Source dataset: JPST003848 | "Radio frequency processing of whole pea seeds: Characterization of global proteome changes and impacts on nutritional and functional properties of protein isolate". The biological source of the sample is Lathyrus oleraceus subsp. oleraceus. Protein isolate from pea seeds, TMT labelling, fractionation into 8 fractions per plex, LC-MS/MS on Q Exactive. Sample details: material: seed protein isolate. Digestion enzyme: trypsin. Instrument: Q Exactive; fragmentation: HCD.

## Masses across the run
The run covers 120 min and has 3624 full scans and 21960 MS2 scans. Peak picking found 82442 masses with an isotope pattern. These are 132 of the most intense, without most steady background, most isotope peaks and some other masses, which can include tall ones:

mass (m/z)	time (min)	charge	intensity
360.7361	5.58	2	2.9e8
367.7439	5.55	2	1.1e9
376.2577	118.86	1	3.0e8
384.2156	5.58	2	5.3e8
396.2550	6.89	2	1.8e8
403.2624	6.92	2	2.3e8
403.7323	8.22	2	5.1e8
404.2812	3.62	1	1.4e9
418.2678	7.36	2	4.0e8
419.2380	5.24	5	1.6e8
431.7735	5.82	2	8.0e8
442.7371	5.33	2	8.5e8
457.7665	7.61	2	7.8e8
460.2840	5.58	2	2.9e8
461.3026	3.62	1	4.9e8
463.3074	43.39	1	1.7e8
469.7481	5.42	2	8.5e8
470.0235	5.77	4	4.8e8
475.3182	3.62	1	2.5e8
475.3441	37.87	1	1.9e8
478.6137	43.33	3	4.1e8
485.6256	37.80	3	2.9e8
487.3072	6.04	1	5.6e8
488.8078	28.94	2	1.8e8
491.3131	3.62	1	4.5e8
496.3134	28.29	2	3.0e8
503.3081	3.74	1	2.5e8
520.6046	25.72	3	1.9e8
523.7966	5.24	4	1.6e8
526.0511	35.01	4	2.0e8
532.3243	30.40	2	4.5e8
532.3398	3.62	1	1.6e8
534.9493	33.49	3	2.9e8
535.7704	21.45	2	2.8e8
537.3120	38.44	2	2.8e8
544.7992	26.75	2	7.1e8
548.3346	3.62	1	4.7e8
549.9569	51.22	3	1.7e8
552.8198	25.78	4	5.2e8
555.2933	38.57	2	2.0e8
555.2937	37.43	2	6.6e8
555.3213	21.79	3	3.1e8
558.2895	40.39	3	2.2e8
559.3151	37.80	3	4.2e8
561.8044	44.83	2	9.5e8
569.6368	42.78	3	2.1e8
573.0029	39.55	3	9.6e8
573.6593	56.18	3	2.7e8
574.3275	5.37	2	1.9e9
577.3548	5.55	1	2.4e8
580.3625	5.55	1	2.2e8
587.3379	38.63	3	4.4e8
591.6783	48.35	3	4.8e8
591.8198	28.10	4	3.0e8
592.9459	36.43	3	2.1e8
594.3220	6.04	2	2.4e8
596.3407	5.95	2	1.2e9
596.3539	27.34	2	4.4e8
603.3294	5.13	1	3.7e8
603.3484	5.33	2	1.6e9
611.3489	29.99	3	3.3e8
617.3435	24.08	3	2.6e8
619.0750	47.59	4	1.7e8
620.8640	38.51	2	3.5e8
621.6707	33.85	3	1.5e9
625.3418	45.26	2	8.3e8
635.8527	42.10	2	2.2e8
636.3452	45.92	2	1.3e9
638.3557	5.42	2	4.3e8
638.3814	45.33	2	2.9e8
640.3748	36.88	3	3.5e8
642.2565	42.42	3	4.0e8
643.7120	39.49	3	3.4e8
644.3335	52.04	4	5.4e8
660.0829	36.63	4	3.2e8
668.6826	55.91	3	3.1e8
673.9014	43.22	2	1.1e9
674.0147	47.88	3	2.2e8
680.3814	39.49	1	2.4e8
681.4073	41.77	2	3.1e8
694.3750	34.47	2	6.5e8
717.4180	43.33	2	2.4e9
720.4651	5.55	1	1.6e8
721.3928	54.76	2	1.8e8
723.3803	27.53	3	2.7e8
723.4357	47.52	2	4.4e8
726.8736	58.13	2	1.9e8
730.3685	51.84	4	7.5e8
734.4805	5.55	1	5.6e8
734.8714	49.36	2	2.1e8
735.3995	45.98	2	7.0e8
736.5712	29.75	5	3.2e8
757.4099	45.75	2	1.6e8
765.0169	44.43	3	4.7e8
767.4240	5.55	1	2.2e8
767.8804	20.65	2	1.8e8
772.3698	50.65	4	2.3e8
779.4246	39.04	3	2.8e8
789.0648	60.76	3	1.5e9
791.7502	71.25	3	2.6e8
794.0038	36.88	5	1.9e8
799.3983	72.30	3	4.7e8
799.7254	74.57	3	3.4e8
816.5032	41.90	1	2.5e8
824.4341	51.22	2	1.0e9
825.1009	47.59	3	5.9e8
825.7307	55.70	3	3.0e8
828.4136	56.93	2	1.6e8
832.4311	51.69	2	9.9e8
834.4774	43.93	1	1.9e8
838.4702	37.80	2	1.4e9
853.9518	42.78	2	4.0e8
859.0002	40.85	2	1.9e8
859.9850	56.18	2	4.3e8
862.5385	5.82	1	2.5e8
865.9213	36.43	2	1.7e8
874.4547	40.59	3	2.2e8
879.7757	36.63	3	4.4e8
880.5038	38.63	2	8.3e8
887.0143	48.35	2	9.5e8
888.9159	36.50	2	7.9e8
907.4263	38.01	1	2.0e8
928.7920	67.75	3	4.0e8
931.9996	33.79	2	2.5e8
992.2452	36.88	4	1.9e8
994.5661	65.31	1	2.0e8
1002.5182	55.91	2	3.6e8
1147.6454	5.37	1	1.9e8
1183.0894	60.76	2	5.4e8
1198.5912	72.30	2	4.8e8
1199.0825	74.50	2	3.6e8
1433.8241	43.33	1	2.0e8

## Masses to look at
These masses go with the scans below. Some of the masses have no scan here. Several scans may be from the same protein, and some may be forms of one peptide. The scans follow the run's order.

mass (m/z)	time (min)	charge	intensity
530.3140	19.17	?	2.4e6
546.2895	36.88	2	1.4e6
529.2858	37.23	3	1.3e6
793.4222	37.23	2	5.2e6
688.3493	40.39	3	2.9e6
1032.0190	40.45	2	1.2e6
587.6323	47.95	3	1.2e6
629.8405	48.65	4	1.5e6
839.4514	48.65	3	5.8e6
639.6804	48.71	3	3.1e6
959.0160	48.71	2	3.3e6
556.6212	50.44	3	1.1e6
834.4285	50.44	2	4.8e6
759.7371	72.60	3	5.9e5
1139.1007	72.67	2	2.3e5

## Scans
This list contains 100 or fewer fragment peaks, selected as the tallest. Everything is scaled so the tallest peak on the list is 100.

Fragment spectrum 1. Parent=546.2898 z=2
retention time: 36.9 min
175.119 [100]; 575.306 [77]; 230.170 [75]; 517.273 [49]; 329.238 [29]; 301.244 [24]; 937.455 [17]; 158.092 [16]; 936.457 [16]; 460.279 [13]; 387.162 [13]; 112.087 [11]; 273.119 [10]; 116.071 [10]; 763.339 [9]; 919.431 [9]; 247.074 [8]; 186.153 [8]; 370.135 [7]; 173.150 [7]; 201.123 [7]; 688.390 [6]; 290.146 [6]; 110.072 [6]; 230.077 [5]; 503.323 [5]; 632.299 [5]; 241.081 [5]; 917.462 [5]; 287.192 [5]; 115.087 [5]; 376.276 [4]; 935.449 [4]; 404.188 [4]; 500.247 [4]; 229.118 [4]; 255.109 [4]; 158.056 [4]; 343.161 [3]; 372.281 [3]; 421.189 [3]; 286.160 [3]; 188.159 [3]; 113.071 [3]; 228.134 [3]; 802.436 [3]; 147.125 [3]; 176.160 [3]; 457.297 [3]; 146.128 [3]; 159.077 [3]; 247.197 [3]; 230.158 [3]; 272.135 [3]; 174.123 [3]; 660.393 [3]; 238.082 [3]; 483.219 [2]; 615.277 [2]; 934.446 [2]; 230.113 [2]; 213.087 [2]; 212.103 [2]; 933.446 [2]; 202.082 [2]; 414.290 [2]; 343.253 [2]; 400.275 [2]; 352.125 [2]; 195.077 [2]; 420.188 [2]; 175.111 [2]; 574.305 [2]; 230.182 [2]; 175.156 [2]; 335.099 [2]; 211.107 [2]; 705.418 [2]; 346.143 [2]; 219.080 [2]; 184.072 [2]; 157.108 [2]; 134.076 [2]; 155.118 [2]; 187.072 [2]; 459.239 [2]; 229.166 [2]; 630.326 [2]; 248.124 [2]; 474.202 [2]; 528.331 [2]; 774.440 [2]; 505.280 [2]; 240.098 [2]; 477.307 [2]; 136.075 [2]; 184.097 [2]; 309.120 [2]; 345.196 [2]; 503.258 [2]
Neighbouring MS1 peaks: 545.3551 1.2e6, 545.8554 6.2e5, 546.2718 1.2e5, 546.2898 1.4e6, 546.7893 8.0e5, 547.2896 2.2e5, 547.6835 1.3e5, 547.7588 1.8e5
Ion assignments: 175.119 = y1, 290.146 = y2, 404.188 = y3, 517.273 = y4, 632.299 = y5, 763.339 = y6, 329.238 = b1, 460.279 = b2, 575.306 = b3, 688.390 = b4, 802.436 = b5, 917.462 = b6, 157.108 = y1-H2O, 158.092 = y1-NH3, 272.135 = y2-H2O, 273.119 = y2-NH3, 387.162 = y3-NH3, 500.247 = y4-NH3, 615.277 = y5-NH3, 301.244 = a1, 660.393 = a4, 774.440 = a5, 201.123 = int DI-CO, 202.082 = int ND-CO, 219.080 = int MD-CO, 228.134 = int IN, 229.118 = int DI, 230.077 = int ND, 247.074 = int MD, 343.161 = int DIN, 474.202 = int MDIN, 112.087 = immonium R-NH3, 230.170 = tag ion
Candidates:
- (+229.16)-VMDINDR (prob. 0.99)

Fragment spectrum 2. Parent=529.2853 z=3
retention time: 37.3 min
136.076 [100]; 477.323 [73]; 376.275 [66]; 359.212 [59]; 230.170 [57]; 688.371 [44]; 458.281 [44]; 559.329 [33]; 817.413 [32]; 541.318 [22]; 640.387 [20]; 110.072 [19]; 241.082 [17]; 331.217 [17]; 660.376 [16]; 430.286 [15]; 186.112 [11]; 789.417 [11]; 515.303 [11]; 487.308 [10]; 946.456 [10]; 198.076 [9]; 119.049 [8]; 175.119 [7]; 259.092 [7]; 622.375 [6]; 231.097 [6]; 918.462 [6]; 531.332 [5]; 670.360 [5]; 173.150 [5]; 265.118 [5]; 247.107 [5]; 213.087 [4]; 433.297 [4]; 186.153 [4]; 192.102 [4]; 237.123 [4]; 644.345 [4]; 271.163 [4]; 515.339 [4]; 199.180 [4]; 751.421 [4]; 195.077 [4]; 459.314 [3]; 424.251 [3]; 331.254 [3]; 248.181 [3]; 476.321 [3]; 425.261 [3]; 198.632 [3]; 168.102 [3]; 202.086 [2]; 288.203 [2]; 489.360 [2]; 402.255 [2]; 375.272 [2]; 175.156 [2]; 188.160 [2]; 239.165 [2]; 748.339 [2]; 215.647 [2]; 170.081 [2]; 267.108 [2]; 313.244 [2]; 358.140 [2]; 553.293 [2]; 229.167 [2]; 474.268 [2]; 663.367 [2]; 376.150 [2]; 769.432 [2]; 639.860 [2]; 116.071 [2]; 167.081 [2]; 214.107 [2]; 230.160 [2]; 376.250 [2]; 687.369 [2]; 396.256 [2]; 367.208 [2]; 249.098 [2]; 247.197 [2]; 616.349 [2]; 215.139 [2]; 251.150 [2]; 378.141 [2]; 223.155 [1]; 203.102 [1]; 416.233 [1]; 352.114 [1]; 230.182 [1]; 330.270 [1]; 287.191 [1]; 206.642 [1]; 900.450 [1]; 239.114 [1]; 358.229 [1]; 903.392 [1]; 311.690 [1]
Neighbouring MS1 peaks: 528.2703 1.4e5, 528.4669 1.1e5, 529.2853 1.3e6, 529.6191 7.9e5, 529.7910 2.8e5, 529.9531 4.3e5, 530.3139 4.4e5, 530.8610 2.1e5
Ion assignments: 376.275 = y1, 477.323 = y2, 239.165 = y2^2+, 640.387 = y3, 769.432 = y4, 359.212 = b1, 458.281 = b2, 559.329 = b3, 688.371 = b4, 817.413 = b5, 946.456 = b6, 459.314 = y2-H2O, 230.160 = y2-H2O^2+, 622.375 = y3-H2O, 311.690 = y3-H2O^2+, 751.421 = y4-H2O, 541.318 = b3-H2O, 670.360 = b4-H2O, 331.217 = a1, 430.286 = a2, 531.332 = a3, 660.376 = a4, 789.417 = a5, 918.462 = a6, 203.102 = int TE-CO, 213.087 = int TE-H2O, 231.097 = int TE, 237.123 = int YT-CO, 241.082 = int EE-H2O, 247.107 = int YT-H2O, 259.092 = int EE, 265.118 = int YT, 136.076 = immonium Y, 230.170 = tag ion
Candidates:
- (+229.16)-EVTEEEYTK(+229.16) (prob. 0.99)

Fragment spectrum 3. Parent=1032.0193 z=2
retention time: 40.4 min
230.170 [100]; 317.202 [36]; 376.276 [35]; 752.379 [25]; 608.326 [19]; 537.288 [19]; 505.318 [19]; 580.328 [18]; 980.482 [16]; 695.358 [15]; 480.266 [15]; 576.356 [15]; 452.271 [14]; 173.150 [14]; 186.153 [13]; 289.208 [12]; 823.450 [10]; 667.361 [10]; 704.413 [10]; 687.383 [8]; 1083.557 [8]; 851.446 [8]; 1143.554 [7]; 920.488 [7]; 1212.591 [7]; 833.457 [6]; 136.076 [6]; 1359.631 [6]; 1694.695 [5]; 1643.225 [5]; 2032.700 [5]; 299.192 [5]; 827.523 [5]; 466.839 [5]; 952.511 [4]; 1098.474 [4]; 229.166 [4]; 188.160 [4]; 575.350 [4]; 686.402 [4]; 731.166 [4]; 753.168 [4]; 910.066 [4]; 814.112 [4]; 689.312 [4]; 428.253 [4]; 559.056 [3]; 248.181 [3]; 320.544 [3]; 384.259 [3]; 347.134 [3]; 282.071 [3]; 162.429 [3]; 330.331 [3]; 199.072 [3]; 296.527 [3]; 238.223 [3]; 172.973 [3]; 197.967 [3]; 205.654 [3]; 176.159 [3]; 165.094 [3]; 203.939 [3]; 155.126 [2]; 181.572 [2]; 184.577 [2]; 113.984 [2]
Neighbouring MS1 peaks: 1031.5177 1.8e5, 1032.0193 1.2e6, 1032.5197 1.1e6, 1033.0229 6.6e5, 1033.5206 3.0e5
Ion assignments: 376.276 = y1, 505.318 = y2, 576.356 = y3, 704.413 = y4, 833.457 = y5, 920.488 = y6, 1083.557 = y7, 1212.591 = y8, 317.202 = b1, 480.266 = b2, 537.288 = b3, 608.326 = b4, 695.358 = b5, 752.379 = b6, 851.446 = b7, 980.482 = b8, 1143.554 = b9, 1359.631 = b11, 686.402 = y4-H2O, 687.383 = y4-NH3, 289.208 = a1, 452.271 = a2, 580.328 = a4, 667.361 = a5, 823.450 = a7, 136.076 = immonium Y, 230.170 = tag ion
Candidates:
- (+229.16)-SYGASGVEYSEQAEK(+229.16) (prob. 0.99)

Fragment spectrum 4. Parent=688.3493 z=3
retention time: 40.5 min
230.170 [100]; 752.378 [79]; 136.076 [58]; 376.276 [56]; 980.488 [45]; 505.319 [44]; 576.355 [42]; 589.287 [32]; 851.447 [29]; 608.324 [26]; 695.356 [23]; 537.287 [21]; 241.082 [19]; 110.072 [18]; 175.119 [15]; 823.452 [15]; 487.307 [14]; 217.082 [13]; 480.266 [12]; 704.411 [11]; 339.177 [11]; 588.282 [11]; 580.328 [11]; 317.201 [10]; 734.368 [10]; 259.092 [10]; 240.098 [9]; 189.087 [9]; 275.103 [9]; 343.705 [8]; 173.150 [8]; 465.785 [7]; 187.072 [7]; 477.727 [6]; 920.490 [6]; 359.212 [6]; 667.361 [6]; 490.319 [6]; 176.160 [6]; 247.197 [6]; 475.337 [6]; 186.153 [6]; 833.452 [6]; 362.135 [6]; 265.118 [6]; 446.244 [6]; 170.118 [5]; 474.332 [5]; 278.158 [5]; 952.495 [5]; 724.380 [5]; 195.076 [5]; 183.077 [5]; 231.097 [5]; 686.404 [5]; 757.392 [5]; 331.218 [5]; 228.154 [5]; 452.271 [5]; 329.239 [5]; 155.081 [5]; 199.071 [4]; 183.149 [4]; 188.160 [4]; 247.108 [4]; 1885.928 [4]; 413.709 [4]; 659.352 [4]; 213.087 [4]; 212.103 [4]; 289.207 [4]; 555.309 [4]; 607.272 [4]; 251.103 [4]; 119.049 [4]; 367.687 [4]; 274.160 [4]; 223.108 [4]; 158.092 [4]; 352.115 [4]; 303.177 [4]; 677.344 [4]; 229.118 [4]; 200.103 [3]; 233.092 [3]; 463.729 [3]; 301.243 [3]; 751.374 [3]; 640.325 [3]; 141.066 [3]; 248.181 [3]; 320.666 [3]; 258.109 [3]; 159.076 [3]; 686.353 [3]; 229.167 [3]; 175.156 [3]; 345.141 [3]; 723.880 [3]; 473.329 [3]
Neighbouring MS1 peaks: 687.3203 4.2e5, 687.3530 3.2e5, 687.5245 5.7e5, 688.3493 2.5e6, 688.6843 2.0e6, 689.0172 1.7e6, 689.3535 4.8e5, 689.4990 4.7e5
Same neutral mass as scan 3, at another charge and at about the same time. Recurring here: that scan's b7, b8, y1, y2, y3, y4, y5 and y6.
Ion assignments: 376.276 = y1, 505.319 = y2, 576.355 = y3, 704.411 = y4, 833.452 = y5, 920.490 = y6, 317.201 = b1, 480.266 = b2, 537.287 = b3, 608.324 = b4, 695.356 = b5, 752.378 = b6, 851.447 = b7, 980.488 = b8, 487.307 = y2-H2O, 686.404 = y4-H2O, 343.705 = y4-H2O^2+, 677.344 = b5-H2O, 734.368 = b6-H2O, 289.207 = a1, 452.271 = a2, 580.328 = a4, 667.361 = a5, 724.380 = a6, 823.452 = a7, 952.495 = a8, 141.066 = int AS-H2O, 159.076 = int AS, 189.087 = int SE-CO, 199.071 = int SE-H2O, 200.103 = int QA, 217.082 = int SE, 223.108 = int YS-CO, 229.118 = int VE, 233.092 = int YS-H2O, 240.098 = int EQ-H2O, 251.103 = int YS, 258.109 = int EQ, 345.141 = int SEQ, 136.076 = immonium Y, 230.170 = tag ion
Candidates:
- (+229.16)-SYGASGVEYSEQAEK(+229.16) (prob. 0.99)

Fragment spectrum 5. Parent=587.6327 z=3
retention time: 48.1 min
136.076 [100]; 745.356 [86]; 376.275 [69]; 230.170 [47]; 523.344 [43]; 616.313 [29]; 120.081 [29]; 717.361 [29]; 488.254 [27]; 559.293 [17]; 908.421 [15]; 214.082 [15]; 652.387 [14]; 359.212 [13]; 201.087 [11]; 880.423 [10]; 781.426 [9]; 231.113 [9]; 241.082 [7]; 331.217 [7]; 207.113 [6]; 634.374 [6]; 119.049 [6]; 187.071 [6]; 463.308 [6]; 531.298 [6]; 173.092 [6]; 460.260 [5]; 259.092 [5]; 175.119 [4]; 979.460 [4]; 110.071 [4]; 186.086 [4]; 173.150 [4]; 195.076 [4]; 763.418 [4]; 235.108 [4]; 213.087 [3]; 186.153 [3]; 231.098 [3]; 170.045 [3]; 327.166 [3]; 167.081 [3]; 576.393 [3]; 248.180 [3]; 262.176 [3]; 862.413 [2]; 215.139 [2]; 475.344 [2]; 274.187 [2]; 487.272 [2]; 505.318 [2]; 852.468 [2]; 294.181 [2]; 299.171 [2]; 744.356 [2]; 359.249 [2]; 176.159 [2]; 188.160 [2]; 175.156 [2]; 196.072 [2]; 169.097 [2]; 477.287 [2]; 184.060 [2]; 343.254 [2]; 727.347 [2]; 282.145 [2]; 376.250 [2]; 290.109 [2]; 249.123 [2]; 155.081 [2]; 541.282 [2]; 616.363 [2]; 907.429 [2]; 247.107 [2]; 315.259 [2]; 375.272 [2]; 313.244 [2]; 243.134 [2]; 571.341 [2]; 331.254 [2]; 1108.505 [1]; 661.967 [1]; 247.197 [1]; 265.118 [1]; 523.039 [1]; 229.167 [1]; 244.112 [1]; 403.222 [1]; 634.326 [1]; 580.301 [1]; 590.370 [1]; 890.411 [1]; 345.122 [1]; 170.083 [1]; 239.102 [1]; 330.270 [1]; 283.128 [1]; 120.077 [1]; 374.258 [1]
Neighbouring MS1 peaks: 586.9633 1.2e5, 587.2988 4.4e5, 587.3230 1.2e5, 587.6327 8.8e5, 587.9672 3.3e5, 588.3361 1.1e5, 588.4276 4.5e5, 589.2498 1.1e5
Ion assignments: 376.275 = y1, 523.344 = y2, 262.176 = y2^2+, 652.387 = y3, 781.426 = y4, 852.468 = y5, 359.212 = b1, 488.254 = b2, 559.293 = b3, 616.313 = b4, 745.356 = b5, 908.421 = b6, 979.460 = b7, 1108.505 = b8, 359.249 = y1-NH3, 634.374 = y3-H2O, 763.418 = y4-H2O, 541.282 = b3-H2O, 727.347 = b5-H2O, 890.411 = b6-H2O, 331.217 = a1, 460.260 = a2, 531.298 = a3, 717.361 = a5, 880.423 = a6, 173.092 = int EA-CO, 187.071 = int GE, 201.087 = int EA, 207.113 = int YA-CO, 231.098 = int EE-CO, 235.108 = int YA, 241.082 = int EE-H2O, 259.092 = int EE, 120.081 = immonium F, 136.076 = immonium Y, 230.170 = tag ion
Candidates:
- (+229.16)-EEAGEYAEEFK(+229.16) as its M+1 isotope (prob. 0.99)

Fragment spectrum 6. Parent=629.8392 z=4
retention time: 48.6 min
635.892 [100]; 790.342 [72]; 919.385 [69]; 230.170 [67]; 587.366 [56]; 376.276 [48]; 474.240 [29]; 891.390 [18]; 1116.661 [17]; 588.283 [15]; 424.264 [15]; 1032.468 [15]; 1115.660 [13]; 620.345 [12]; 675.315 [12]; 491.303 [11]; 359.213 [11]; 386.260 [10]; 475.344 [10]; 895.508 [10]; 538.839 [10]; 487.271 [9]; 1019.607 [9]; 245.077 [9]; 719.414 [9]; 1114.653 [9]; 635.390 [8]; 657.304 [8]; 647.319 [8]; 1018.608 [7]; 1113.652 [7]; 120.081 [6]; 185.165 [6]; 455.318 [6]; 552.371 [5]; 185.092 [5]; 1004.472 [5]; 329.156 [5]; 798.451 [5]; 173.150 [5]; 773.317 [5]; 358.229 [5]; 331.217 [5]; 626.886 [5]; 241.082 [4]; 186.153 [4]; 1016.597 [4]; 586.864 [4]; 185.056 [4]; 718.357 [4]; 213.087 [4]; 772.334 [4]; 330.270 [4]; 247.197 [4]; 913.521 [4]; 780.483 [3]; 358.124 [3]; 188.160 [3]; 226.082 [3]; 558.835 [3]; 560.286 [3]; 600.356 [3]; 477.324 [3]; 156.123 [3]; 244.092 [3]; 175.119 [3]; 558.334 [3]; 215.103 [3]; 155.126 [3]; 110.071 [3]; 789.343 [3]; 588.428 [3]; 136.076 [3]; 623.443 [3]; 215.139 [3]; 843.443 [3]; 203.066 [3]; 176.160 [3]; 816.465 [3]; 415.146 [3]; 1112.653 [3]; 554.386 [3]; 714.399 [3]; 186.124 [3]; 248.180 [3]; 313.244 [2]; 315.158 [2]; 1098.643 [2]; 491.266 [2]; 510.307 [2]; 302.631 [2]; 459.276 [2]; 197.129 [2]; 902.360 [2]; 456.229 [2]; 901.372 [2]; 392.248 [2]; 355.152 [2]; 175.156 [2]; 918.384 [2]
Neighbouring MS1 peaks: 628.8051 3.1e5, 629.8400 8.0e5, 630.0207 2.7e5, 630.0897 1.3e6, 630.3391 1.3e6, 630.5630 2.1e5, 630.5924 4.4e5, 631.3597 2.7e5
Ion assignments: 376.276 = y1, 491.303 = y2, 620.345 = y3, 719.414 = y4, 538.839 = y5^2+, 587.366 = y6^2+, 635.892 = y7^2+, 424.264 = y7^3+, 359.213 = b1, 474.240 = b2, 588.283 = b3, 675.315 = b4, 790.342 = b5, 919.385 = b6, 1032.468 = b7, 626.886 = y7-H2O^2+, 456.229 = b2-H2O, 657.304 = b4-H2O, 772.334 = b5-H2O, 773.317 = b5-NH3, 901.372 = b6-H2O, 902.360 = b6-NH3, 331.217 = a1, 560.286 = a3, 647.319 = a4, 891.390 = a6, 1004.472 = a7, 185.056 = int SD-H2O, 185.092 = int DP-CO, 203.066 = int SD, 213.087 = int DP, 215.103 = int VD, 245.077 = int DE, 455.318 = int PK(+229.16), 552.371 = int PPK(+229.16), 554.386 = int PK(+229.16)V, 780.483 = int PPK(+229.16)VE, 798.451 = int PK(+229.16)VED, 895.508 = int PPK(+229.16)VED, 230.170 = tag ion
Candidates:
- (+229.16)-EDNSDELVDPPK(+229.16)VEDK(+229.16) (prob. 0.99)

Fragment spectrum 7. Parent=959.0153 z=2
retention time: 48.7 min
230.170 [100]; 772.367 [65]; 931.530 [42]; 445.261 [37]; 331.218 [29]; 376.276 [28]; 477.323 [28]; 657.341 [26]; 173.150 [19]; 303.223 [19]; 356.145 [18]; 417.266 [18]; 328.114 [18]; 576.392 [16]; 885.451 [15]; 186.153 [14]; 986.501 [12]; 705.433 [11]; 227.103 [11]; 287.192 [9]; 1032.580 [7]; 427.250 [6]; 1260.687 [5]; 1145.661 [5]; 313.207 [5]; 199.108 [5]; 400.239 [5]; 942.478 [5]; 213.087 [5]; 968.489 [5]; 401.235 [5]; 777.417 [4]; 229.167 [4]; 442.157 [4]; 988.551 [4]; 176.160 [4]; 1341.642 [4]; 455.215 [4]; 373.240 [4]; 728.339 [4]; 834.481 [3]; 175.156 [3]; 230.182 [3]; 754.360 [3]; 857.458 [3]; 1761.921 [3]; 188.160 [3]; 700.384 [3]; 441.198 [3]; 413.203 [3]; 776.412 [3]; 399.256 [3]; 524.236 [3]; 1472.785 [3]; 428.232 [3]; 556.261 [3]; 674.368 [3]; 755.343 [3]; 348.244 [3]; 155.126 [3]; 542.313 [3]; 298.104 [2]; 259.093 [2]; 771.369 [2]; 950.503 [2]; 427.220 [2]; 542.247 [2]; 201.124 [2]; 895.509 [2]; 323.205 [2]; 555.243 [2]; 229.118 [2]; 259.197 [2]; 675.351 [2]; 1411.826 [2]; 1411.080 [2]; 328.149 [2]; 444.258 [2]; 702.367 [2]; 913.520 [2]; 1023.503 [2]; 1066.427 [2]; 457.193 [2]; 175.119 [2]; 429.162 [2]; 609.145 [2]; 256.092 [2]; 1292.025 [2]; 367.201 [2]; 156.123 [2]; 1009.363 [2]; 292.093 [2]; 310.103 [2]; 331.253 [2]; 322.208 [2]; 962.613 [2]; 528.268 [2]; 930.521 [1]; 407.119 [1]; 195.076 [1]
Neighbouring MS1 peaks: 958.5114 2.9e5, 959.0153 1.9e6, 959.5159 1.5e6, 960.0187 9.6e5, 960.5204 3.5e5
Ion assignments: 376.276 = y1, 477.323 = y2, 576.392 = y3, 705.433 = y4, 834.481 = y5, 931.530 = y6, 1032.580 = y7, 1145.661 = y8, 1260.687 = y9, 331.218 = b1, 445.261 = b2, 542.313 = b3, 657.341 = b4, 772.367 = b5, 885.451 = b6, 986.501 = b7, 1341.642 = b10, 913.520 = y6-H2O, 427.250 = b2-H2O, 428.232 = b2-NH3, 754.360 = b5-H2O, 755.343 = b5-NH3, 968.489 = b7-H2O, 303.223 = a1, 417.266 = a2, 857.458 = a6, 950.503 = p-NH3^2+, 199.108 = int TP, 201.124 = int VT, 213.087 = int PD, 227.103 = int PE, 229.118 = int DL, 259.093 = int EE, 328.114 = int PDD, 328.149 = int TPE, 356.145 = int PEE, 427.220 = int DLTP, 441.198 = int PDDL, 442.157 = int NPDD, 455.215 = int PEEV, 457.193 = int TPEE, 542.247 = int PDDLT, 556.261 = int PEEVT, 230.170 = tag ion
Candidates:
- (+229.16)-TNPDDLTPEEVTK(+229.16) (prob. 0.99)

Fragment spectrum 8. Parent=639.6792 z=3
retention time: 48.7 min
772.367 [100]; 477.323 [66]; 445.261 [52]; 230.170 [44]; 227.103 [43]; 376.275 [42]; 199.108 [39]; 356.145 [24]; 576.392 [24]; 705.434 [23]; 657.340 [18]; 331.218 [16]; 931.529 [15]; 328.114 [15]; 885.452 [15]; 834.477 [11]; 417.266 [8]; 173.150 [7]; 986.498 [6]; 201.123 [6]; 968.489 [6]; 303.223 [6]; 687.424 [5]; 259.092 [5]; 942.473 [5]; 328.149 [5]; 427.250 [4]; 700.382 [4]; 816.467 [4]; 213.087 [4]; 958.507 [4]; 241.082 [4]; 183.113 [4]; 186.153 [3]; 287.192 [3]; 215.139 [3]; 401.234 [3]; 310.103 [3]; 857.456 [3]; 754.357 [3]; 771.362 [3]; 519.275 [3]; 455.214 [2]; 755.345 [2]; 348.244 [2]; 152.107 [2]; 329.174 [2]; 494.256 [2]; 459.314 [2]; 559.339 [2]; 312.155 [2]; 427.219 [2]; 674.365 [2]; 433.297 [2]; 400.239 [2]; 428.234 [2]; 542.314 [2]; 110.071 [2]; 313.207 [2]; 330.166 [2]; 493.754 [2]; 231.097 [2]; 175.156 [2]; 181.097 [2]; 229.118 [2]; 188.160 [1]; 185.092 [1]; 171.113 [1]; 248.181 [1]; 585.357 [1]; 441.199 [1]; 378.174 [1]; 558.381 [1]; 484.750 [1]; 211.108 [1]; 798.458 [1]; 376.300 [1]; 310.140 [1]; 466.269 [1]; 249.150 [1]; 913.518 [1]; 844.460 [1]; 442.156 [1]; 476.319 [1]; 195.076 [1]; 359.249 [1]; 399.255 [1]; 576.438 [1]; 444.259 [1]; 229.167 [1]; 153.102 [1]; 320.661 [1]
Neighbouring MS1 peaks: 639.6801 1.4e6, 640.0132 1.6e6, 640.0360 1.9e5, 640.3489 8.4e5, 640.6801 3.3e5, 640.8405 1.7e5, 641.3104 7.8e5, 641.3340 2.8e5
The same neutral mass as scan 7, in a different charge state and at about the same time. Recurring here: that scan's b6, b7, y1, y2, y3, y4, y5 and y6.
Ion assignments: 376.275 = y1, 477.323 = y2, 576.392 = y3, 705.434 = y4, 834.477 = y5, 931.529 = y6, 466.269 = y6^2+, 331.218 = b1, 445.261 = b2, 542.314 = b3, 657.340 = b4, 772.367 = b5, 885.452 = b6, 986.498 = b7, 359.249 = y1-NH3, 459.314 = y2-H2O, 558.381 = y3-H2O, 687.424 = y4-H2O, 816.467 = y5-H2O, 913.518 = y6-H2O, 427.250 = b2-H2O, 428.234 = b2-NH3, 754.357 = b5-H2O, 755.345 = b5-NH3, 968.489 = b7-H2O, 303.223 = a1, 417.266 = a2, 857.456 = a6, 958.507 = a7, 171.113 = int TP-CO, 181.097 = int TP-H2O, 183.113 = int VT-H2O, 185.092 = int PD-CO, 199.108 = int TP, 201.123 = int VT, 213.087 = int PD, 215.139 = int LT, 227.103 = int PE, 229.118 = int DL, 231.097 = int EE-CO, 241.082 = int EE-H2O, 259.092 = int EE, 310.140 = int TPE-H2O, 312.155 = int DLT-H2O, 328.114 = int PDD, 328.149 = int TPE, 330.166 = int DLT, 356.145 = int PEE, 427.219 = int DLTP, 441.199 = int PDDL, 442.156 = int NPDD, 455.214 = int PEEV, 230.170 = tag ion
Candidates:
- (+229.16)-TNPDDLTPEEVTK(+229.16) (prob. 0.99)

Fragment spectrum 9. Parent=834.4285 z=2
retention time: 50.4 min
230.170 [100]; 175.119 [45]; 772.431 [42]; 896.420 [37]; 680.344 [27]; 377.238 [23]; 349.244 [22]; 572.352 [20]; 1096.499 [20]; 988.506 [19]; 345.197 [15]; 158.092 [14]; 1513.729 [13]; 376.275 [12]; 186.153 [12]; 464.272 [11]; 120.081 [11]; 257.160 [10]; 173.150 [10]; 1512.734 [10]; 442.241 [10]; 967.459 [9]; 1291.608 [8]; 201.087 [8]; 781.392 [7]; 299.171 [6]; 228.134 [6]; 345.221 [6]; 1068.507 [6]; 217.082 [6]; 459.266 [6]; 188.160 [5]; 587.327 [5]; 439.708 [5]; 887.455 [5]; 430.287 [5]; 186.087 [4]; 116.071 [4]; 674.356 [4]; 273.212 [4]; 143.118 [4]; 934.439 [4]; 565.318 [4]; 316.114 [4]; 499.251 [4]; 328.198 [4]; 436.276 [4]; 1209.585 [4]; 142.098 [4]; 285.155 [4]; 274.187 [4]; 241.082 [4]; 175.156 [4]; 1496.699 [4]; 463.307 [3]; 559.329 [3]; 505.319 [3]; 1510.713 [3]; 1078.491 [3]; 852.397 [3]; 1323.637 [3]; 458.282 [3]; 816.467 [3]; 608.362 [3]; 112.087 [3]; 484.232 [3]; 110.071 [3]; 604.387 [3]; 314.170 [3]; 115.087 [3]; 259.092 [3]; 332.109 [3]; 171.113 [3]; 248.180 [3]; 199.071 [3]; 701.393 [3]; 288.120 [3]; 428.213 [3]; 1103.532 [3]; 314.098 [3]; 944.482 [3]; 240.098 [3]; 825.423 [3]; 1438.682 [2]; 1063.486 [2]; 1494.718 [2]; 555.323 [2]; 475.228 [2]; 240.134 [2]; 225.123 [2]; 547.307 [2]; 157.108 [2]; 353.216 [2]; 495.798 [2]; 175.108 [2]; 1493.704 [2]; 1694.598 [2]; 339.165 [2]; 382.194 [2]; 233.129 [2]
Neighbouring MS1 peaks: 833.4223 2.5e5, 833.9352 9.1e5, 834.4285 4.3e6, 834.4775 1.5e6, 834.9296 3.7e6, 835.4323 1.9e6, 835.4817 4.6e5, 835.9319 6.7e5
Ion assignments: 175.119 = y1, 274.187 = y2, 345.221 = y3, 459.266 = y4, 572.352 = y5, 701.393 = y6, 772.431 = y7, 887.455 = y8, 988.506 = y9, 1103.532 = y10, 1291.608 = y12, 377.238 = b1, 464.272 = b2, 565.318 = b3, 680.344 = b4, 781.392 = b5, 896.420 = b6, 967.459 = b7, 1096.499 = b8, 1209.585 = b9, 1323.637 = b10, 157.108 = y1-H2O, 158.092 = y1-NH3, 257.160 = y2-NH3, 328.198 = y3-NH3, 442.241 = y4-NH3, 555.323 = y5-NH3, 547.307 = b3-H2O, 1078.491 = b8-H2O, 349.244 = a1, 436.276 = a2, 1068.507 = a8, 825.423 = p-H2O^2+, 143.118 = int AV-CO, 171.113 = int AV, 186.087 = int NA, 199.071 = int TD-H2O, 201.087 = int AE, 217.082 = int TD, 228.134 = int LN, 285.155 = int NAV, 288.120 = int TDA, 299.171 = int LNA, 314.098 = int DTD-H2O, 314.170 = int AEL, 316.114 = int DAE, 332.109 = int DTD, 428.213 = int AELN, 112.087 = immonium R-NH3, 120.081 = immonium F, 230.170 = tag ion
Candidates:
- (+229.16)-FSTDTDAELNAVR (prob. 0.99)

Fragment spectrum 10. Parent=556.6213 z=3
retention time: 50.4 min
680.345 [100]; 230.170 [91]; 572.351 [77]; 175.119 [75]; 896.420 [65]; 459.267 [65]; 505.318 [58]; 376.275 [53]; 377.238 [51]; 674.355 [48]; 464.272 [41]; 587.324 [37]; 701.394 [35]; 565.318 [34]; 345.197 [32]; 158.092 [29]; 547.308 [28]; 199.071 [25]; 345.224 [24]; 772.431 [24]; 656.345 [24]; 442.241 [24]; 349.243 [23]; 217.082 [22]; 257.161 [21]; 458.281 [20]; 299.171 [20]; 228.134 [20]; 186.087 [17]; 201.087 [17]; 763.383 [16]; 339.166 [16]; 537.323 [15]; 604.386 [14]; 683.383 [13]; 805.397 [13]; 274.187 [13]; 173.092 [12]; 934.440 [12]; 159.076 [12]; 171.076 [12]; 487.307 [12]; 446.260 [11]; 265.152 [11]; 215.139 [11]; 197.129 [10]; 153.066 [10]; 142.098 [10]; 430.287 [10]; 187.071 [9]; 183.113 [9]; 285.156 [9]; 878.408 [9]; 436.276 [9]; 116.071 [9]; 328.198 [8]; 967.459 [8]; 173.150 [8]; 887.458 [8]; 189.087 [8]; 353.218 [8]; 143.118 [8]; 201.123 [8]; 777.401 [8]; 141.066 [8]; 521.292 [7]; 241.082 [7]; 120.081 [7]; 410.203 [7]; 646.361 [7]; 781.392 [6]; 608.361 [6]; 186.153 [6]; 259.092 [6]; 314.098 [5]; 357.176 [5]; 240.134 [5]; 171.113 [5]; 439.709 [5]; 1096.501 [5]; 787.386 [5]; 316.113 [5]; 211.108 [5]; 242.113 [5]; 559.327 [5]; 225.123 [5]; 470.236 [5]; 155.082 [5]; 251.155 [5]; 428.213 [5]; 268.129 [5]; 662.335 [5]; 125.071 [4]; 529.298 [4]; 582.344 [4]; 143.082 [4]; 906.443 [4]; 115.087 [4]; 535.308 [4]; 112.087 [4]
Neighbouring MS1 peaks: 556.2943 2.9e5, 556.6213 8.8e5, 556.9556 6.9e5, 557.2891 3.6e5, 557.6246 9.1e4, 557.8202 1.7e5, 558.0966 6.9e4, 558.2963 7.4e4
Same neutral mass as scan 9, at another charge and at about the same time. Shared peaks include scan 9's y1, y2, y3, y4, y5, y6, y7 and y8.
Ion assignments: 175.119 = y1, 274.187 = y2, 345.224 = y3, 459.267 = y4, 572.351 = y5, 701.394 = y6, 772.431 = y7, 887.458 = y8, 377.238 = b1, 464.272 = b2, 565.318 = b3, 680.345 = b4, 781.392 = b5, 896.420 = b6, 967.459 = b7, 1096.501 = b8, 158.092 = y1-NH3, 257.161 = y2-NH3, 328.198 = y3-NH3, 442.241 = y4-NH3, 683.383 = y6-H2O, 446.260 = b2-H2O, 547.308 = b3-H2O, 662.335 = b4-H2O, 763.383 = b5-H2O, 878.408 = b6-H2O, 349.243 = a1, 436.276 = a2, 537.323 = a3, 143.118 = int AV-CO, 159.076 = int DA-CO, 171.076 = int ST-H2O, 171.113 = int AV, 173.092 = int AE-CO, 186.087 = int NA, 187.071 = int DA, 189.087 = int ST, 199.071 = int TD-H2O, 201.087 = int AE, 217.082 = int TD, 228.134 = int LN, 285.156 = int NAV, 299.171 = int LNA, 316.113 = int DAE, 339.166 = int ELN-H2O, 357.176 = int ELN, 428.213 = int AELN, 112.087 = immonium R-NH3, 120.081 = immonium F, 230.170 = tag ion
Candidates:
- (+229.16)-FSTDTDAELNAVR (prob. 0.99)

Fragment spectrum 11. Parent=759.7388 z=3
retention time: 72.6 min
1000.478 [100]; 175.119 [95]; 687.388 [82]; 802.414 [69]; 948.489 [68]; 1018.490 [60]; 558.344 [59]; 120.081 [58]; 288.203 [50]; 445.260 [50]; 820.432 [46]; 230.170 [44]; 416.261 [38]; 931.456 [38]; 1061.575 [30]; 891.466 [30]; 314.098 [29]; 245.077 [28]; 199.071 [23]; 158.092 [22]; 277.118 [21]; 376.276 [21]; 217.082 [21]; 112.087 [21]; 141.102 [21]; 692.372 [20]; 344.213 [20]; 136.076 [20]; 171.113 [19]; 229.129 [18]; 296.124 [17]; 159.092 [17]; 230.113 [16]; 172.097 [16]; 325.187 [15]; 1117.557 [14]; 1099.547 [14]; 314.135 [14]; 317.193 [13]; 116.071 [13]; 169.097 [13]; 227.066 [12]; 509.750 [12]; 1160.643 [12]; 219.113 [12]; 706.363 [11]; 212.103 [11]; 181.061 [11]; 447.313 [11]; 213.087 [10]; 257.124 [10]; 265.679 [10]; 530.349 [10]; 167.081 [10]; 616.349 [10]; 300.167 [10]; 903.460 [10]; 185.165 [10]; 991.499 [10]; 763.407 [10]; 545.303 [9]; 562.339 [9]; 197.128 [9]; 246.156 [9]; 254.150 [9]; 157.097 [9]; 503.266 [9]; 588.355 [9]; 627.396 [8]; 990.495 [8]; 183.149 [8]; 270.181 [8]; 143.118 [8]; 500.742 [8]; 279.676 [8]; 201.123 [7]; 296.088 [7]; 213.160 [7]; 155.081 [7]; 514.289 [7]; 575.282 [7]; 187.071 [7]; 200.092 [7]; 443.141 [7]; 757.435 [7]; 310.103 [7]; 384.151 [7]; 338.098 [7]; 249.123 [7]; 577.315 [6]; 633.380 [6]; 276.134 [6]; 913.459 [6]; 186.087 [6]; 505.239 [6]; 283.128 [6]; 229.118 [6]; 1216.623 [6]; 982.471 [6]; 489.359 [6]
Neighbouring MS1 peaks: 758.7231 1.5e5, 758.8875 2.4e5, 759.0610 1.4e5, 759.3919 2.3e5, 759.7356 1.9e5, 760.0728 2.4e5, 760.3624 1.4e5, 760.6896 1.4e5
Ion assignments: 175.119 = y1, 246.156 = y2, 317.193 = y3, 416.261 = y4, 545.303 = y5, 692.372 = y6, 763.407 = y7, 820.432 = y8, 891.466 = y9, 948.489 = y10, 1061.575 = y11, 1160.643 = y12, 344.213 = b1, 445.260 = b2, 558.344 = b3, 687.388 = b4, 802.414 = b5, 931.456 = b6, 1018.490 = b7, 1117.557 = b8, 1216.623 = b9, 158.092 = y1-NH3, 229.129 = y2-NH3, 300.167 = y3-NH3, 1000.478 = b7-H2O, 1099.547 = b8-H2O, 530.349 = a3, 903.460 = a6, 990.495 = a7, 143.118 = int LG-CO, 171.113 = int LG, 185.165 = int VL-CO, 186.087 = int GAG, 199.071 = int ES-H2O, 201.123 = int EV-CO, 213.160 = int VL, 217.082 = int ES, 219.113 = int AF, 227.066 = int ED-H2O, 229.118 = int EV, 245.077 = int ED, 249.123 = int FE-CO, 257.124 = int GAGA, 270.181 = int VLG, 276.134 = int GAF, 277.118 = int FE, 112.087 = immonium R-NH3, 120.081 = immonium F, 230.170 = tag ion, 991.499 = a7 iso1
Candidates:
- (+229.16)-NTIEDESVVLGAGAFEVAAR (prob. 0.99)

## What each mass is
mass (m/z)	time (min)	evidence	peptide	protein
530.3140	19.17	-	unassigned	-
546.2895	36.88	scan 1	(+229.16)-VMDINDR	formate--tetrahydrofolate ligase (A0A9D4WI23)
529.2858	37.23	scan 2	(+229.16)-EVTEEEYTK(+229.16)	Endoplasmin homolog (A0A9D4VYL1)
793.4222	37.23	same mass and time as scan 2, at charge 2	(+229.16)-EVTEEEYTK(+229.16)	Endoplasmin homolog (A0A9D4VYL1)
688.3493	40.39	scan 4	(+229.16)-SYGASGVEYSEQAEK(+229.16)	formate--tetrahydrofolate ligase (A0A9D4WI23)
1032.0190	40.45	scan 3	(+229.16)-SYGASGVEYSEQAEK(+229.16)	formate--tetrahydrofolate ligase (A0A9D4WI23)
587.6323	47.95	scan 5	(+229.16)-EEAGEYAEEFK(+229.16) as its M+1 isotope	Endoplasmin homolog (A0A9D4VYL1)
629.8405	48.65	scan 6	(+229.16)-EDNSDELVDPPK(+229.16)VEDK(+229.16)	Endoplasmin homolog (A0A9D4VYL1)
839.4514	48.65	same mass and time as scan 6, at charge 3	(+229.16)-EDNSDELVDPPK(+229.16)VEDK(+229.16)	Endoplasmin homolog (A0A9D4VYL1)
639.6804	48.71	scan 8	(+229.16)-TNPDDLTPEEVTK(+229.16)	formate--tetrahydrofolate ligase (A0A9D4WI23)
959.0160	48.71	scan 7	(+229.16)-TNPDDLTPEEVTK(+229.16)	formate--tetrahydrofolate ligase (A0A9D4WI23)
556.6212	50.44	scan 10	(+229.16)-FSTDTDAELNAVR	formate--tetrahydrofolate ligase (A0A9D4WI23)
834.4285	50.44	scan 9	(+229.16)-FSTDTDAELNAVR	formate--tetrahydrofolate ligase (A0A9D4WI23)
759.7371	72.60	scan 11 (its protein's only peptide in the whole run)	(+229.16)-NTIEDESVVLGAGAFEVAAR	T-complex protein 1 subunit zeta 2 (A0A9D4Y537) (rests on one peptide)
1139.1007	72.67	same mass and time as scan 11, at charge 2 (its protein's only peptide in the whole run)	(+229.16)-NTIEDESVVLGAGAFEVAAR	T-complex protein 1 subunit zeta 2 (A0A9D4Y537) (rests on one peptide)

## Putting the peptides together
- Scans 1, 3, 4, 7, 8, 9 and 10: 4 peptides of formate--tetrahydrofolate ligase (KIW84_066450, A0A9D4WI23). These scans cover residues 265-277, 293-299, 519-531 and 593-607 of its 695 residues.
- Scans 2, 5 and 6: 3 peptides of Endoplasmin homolog (KIW84_060072, A0A9D4VYL1). These scans cover residues 32-47, 256-266 and 357-365 of its 817 residues.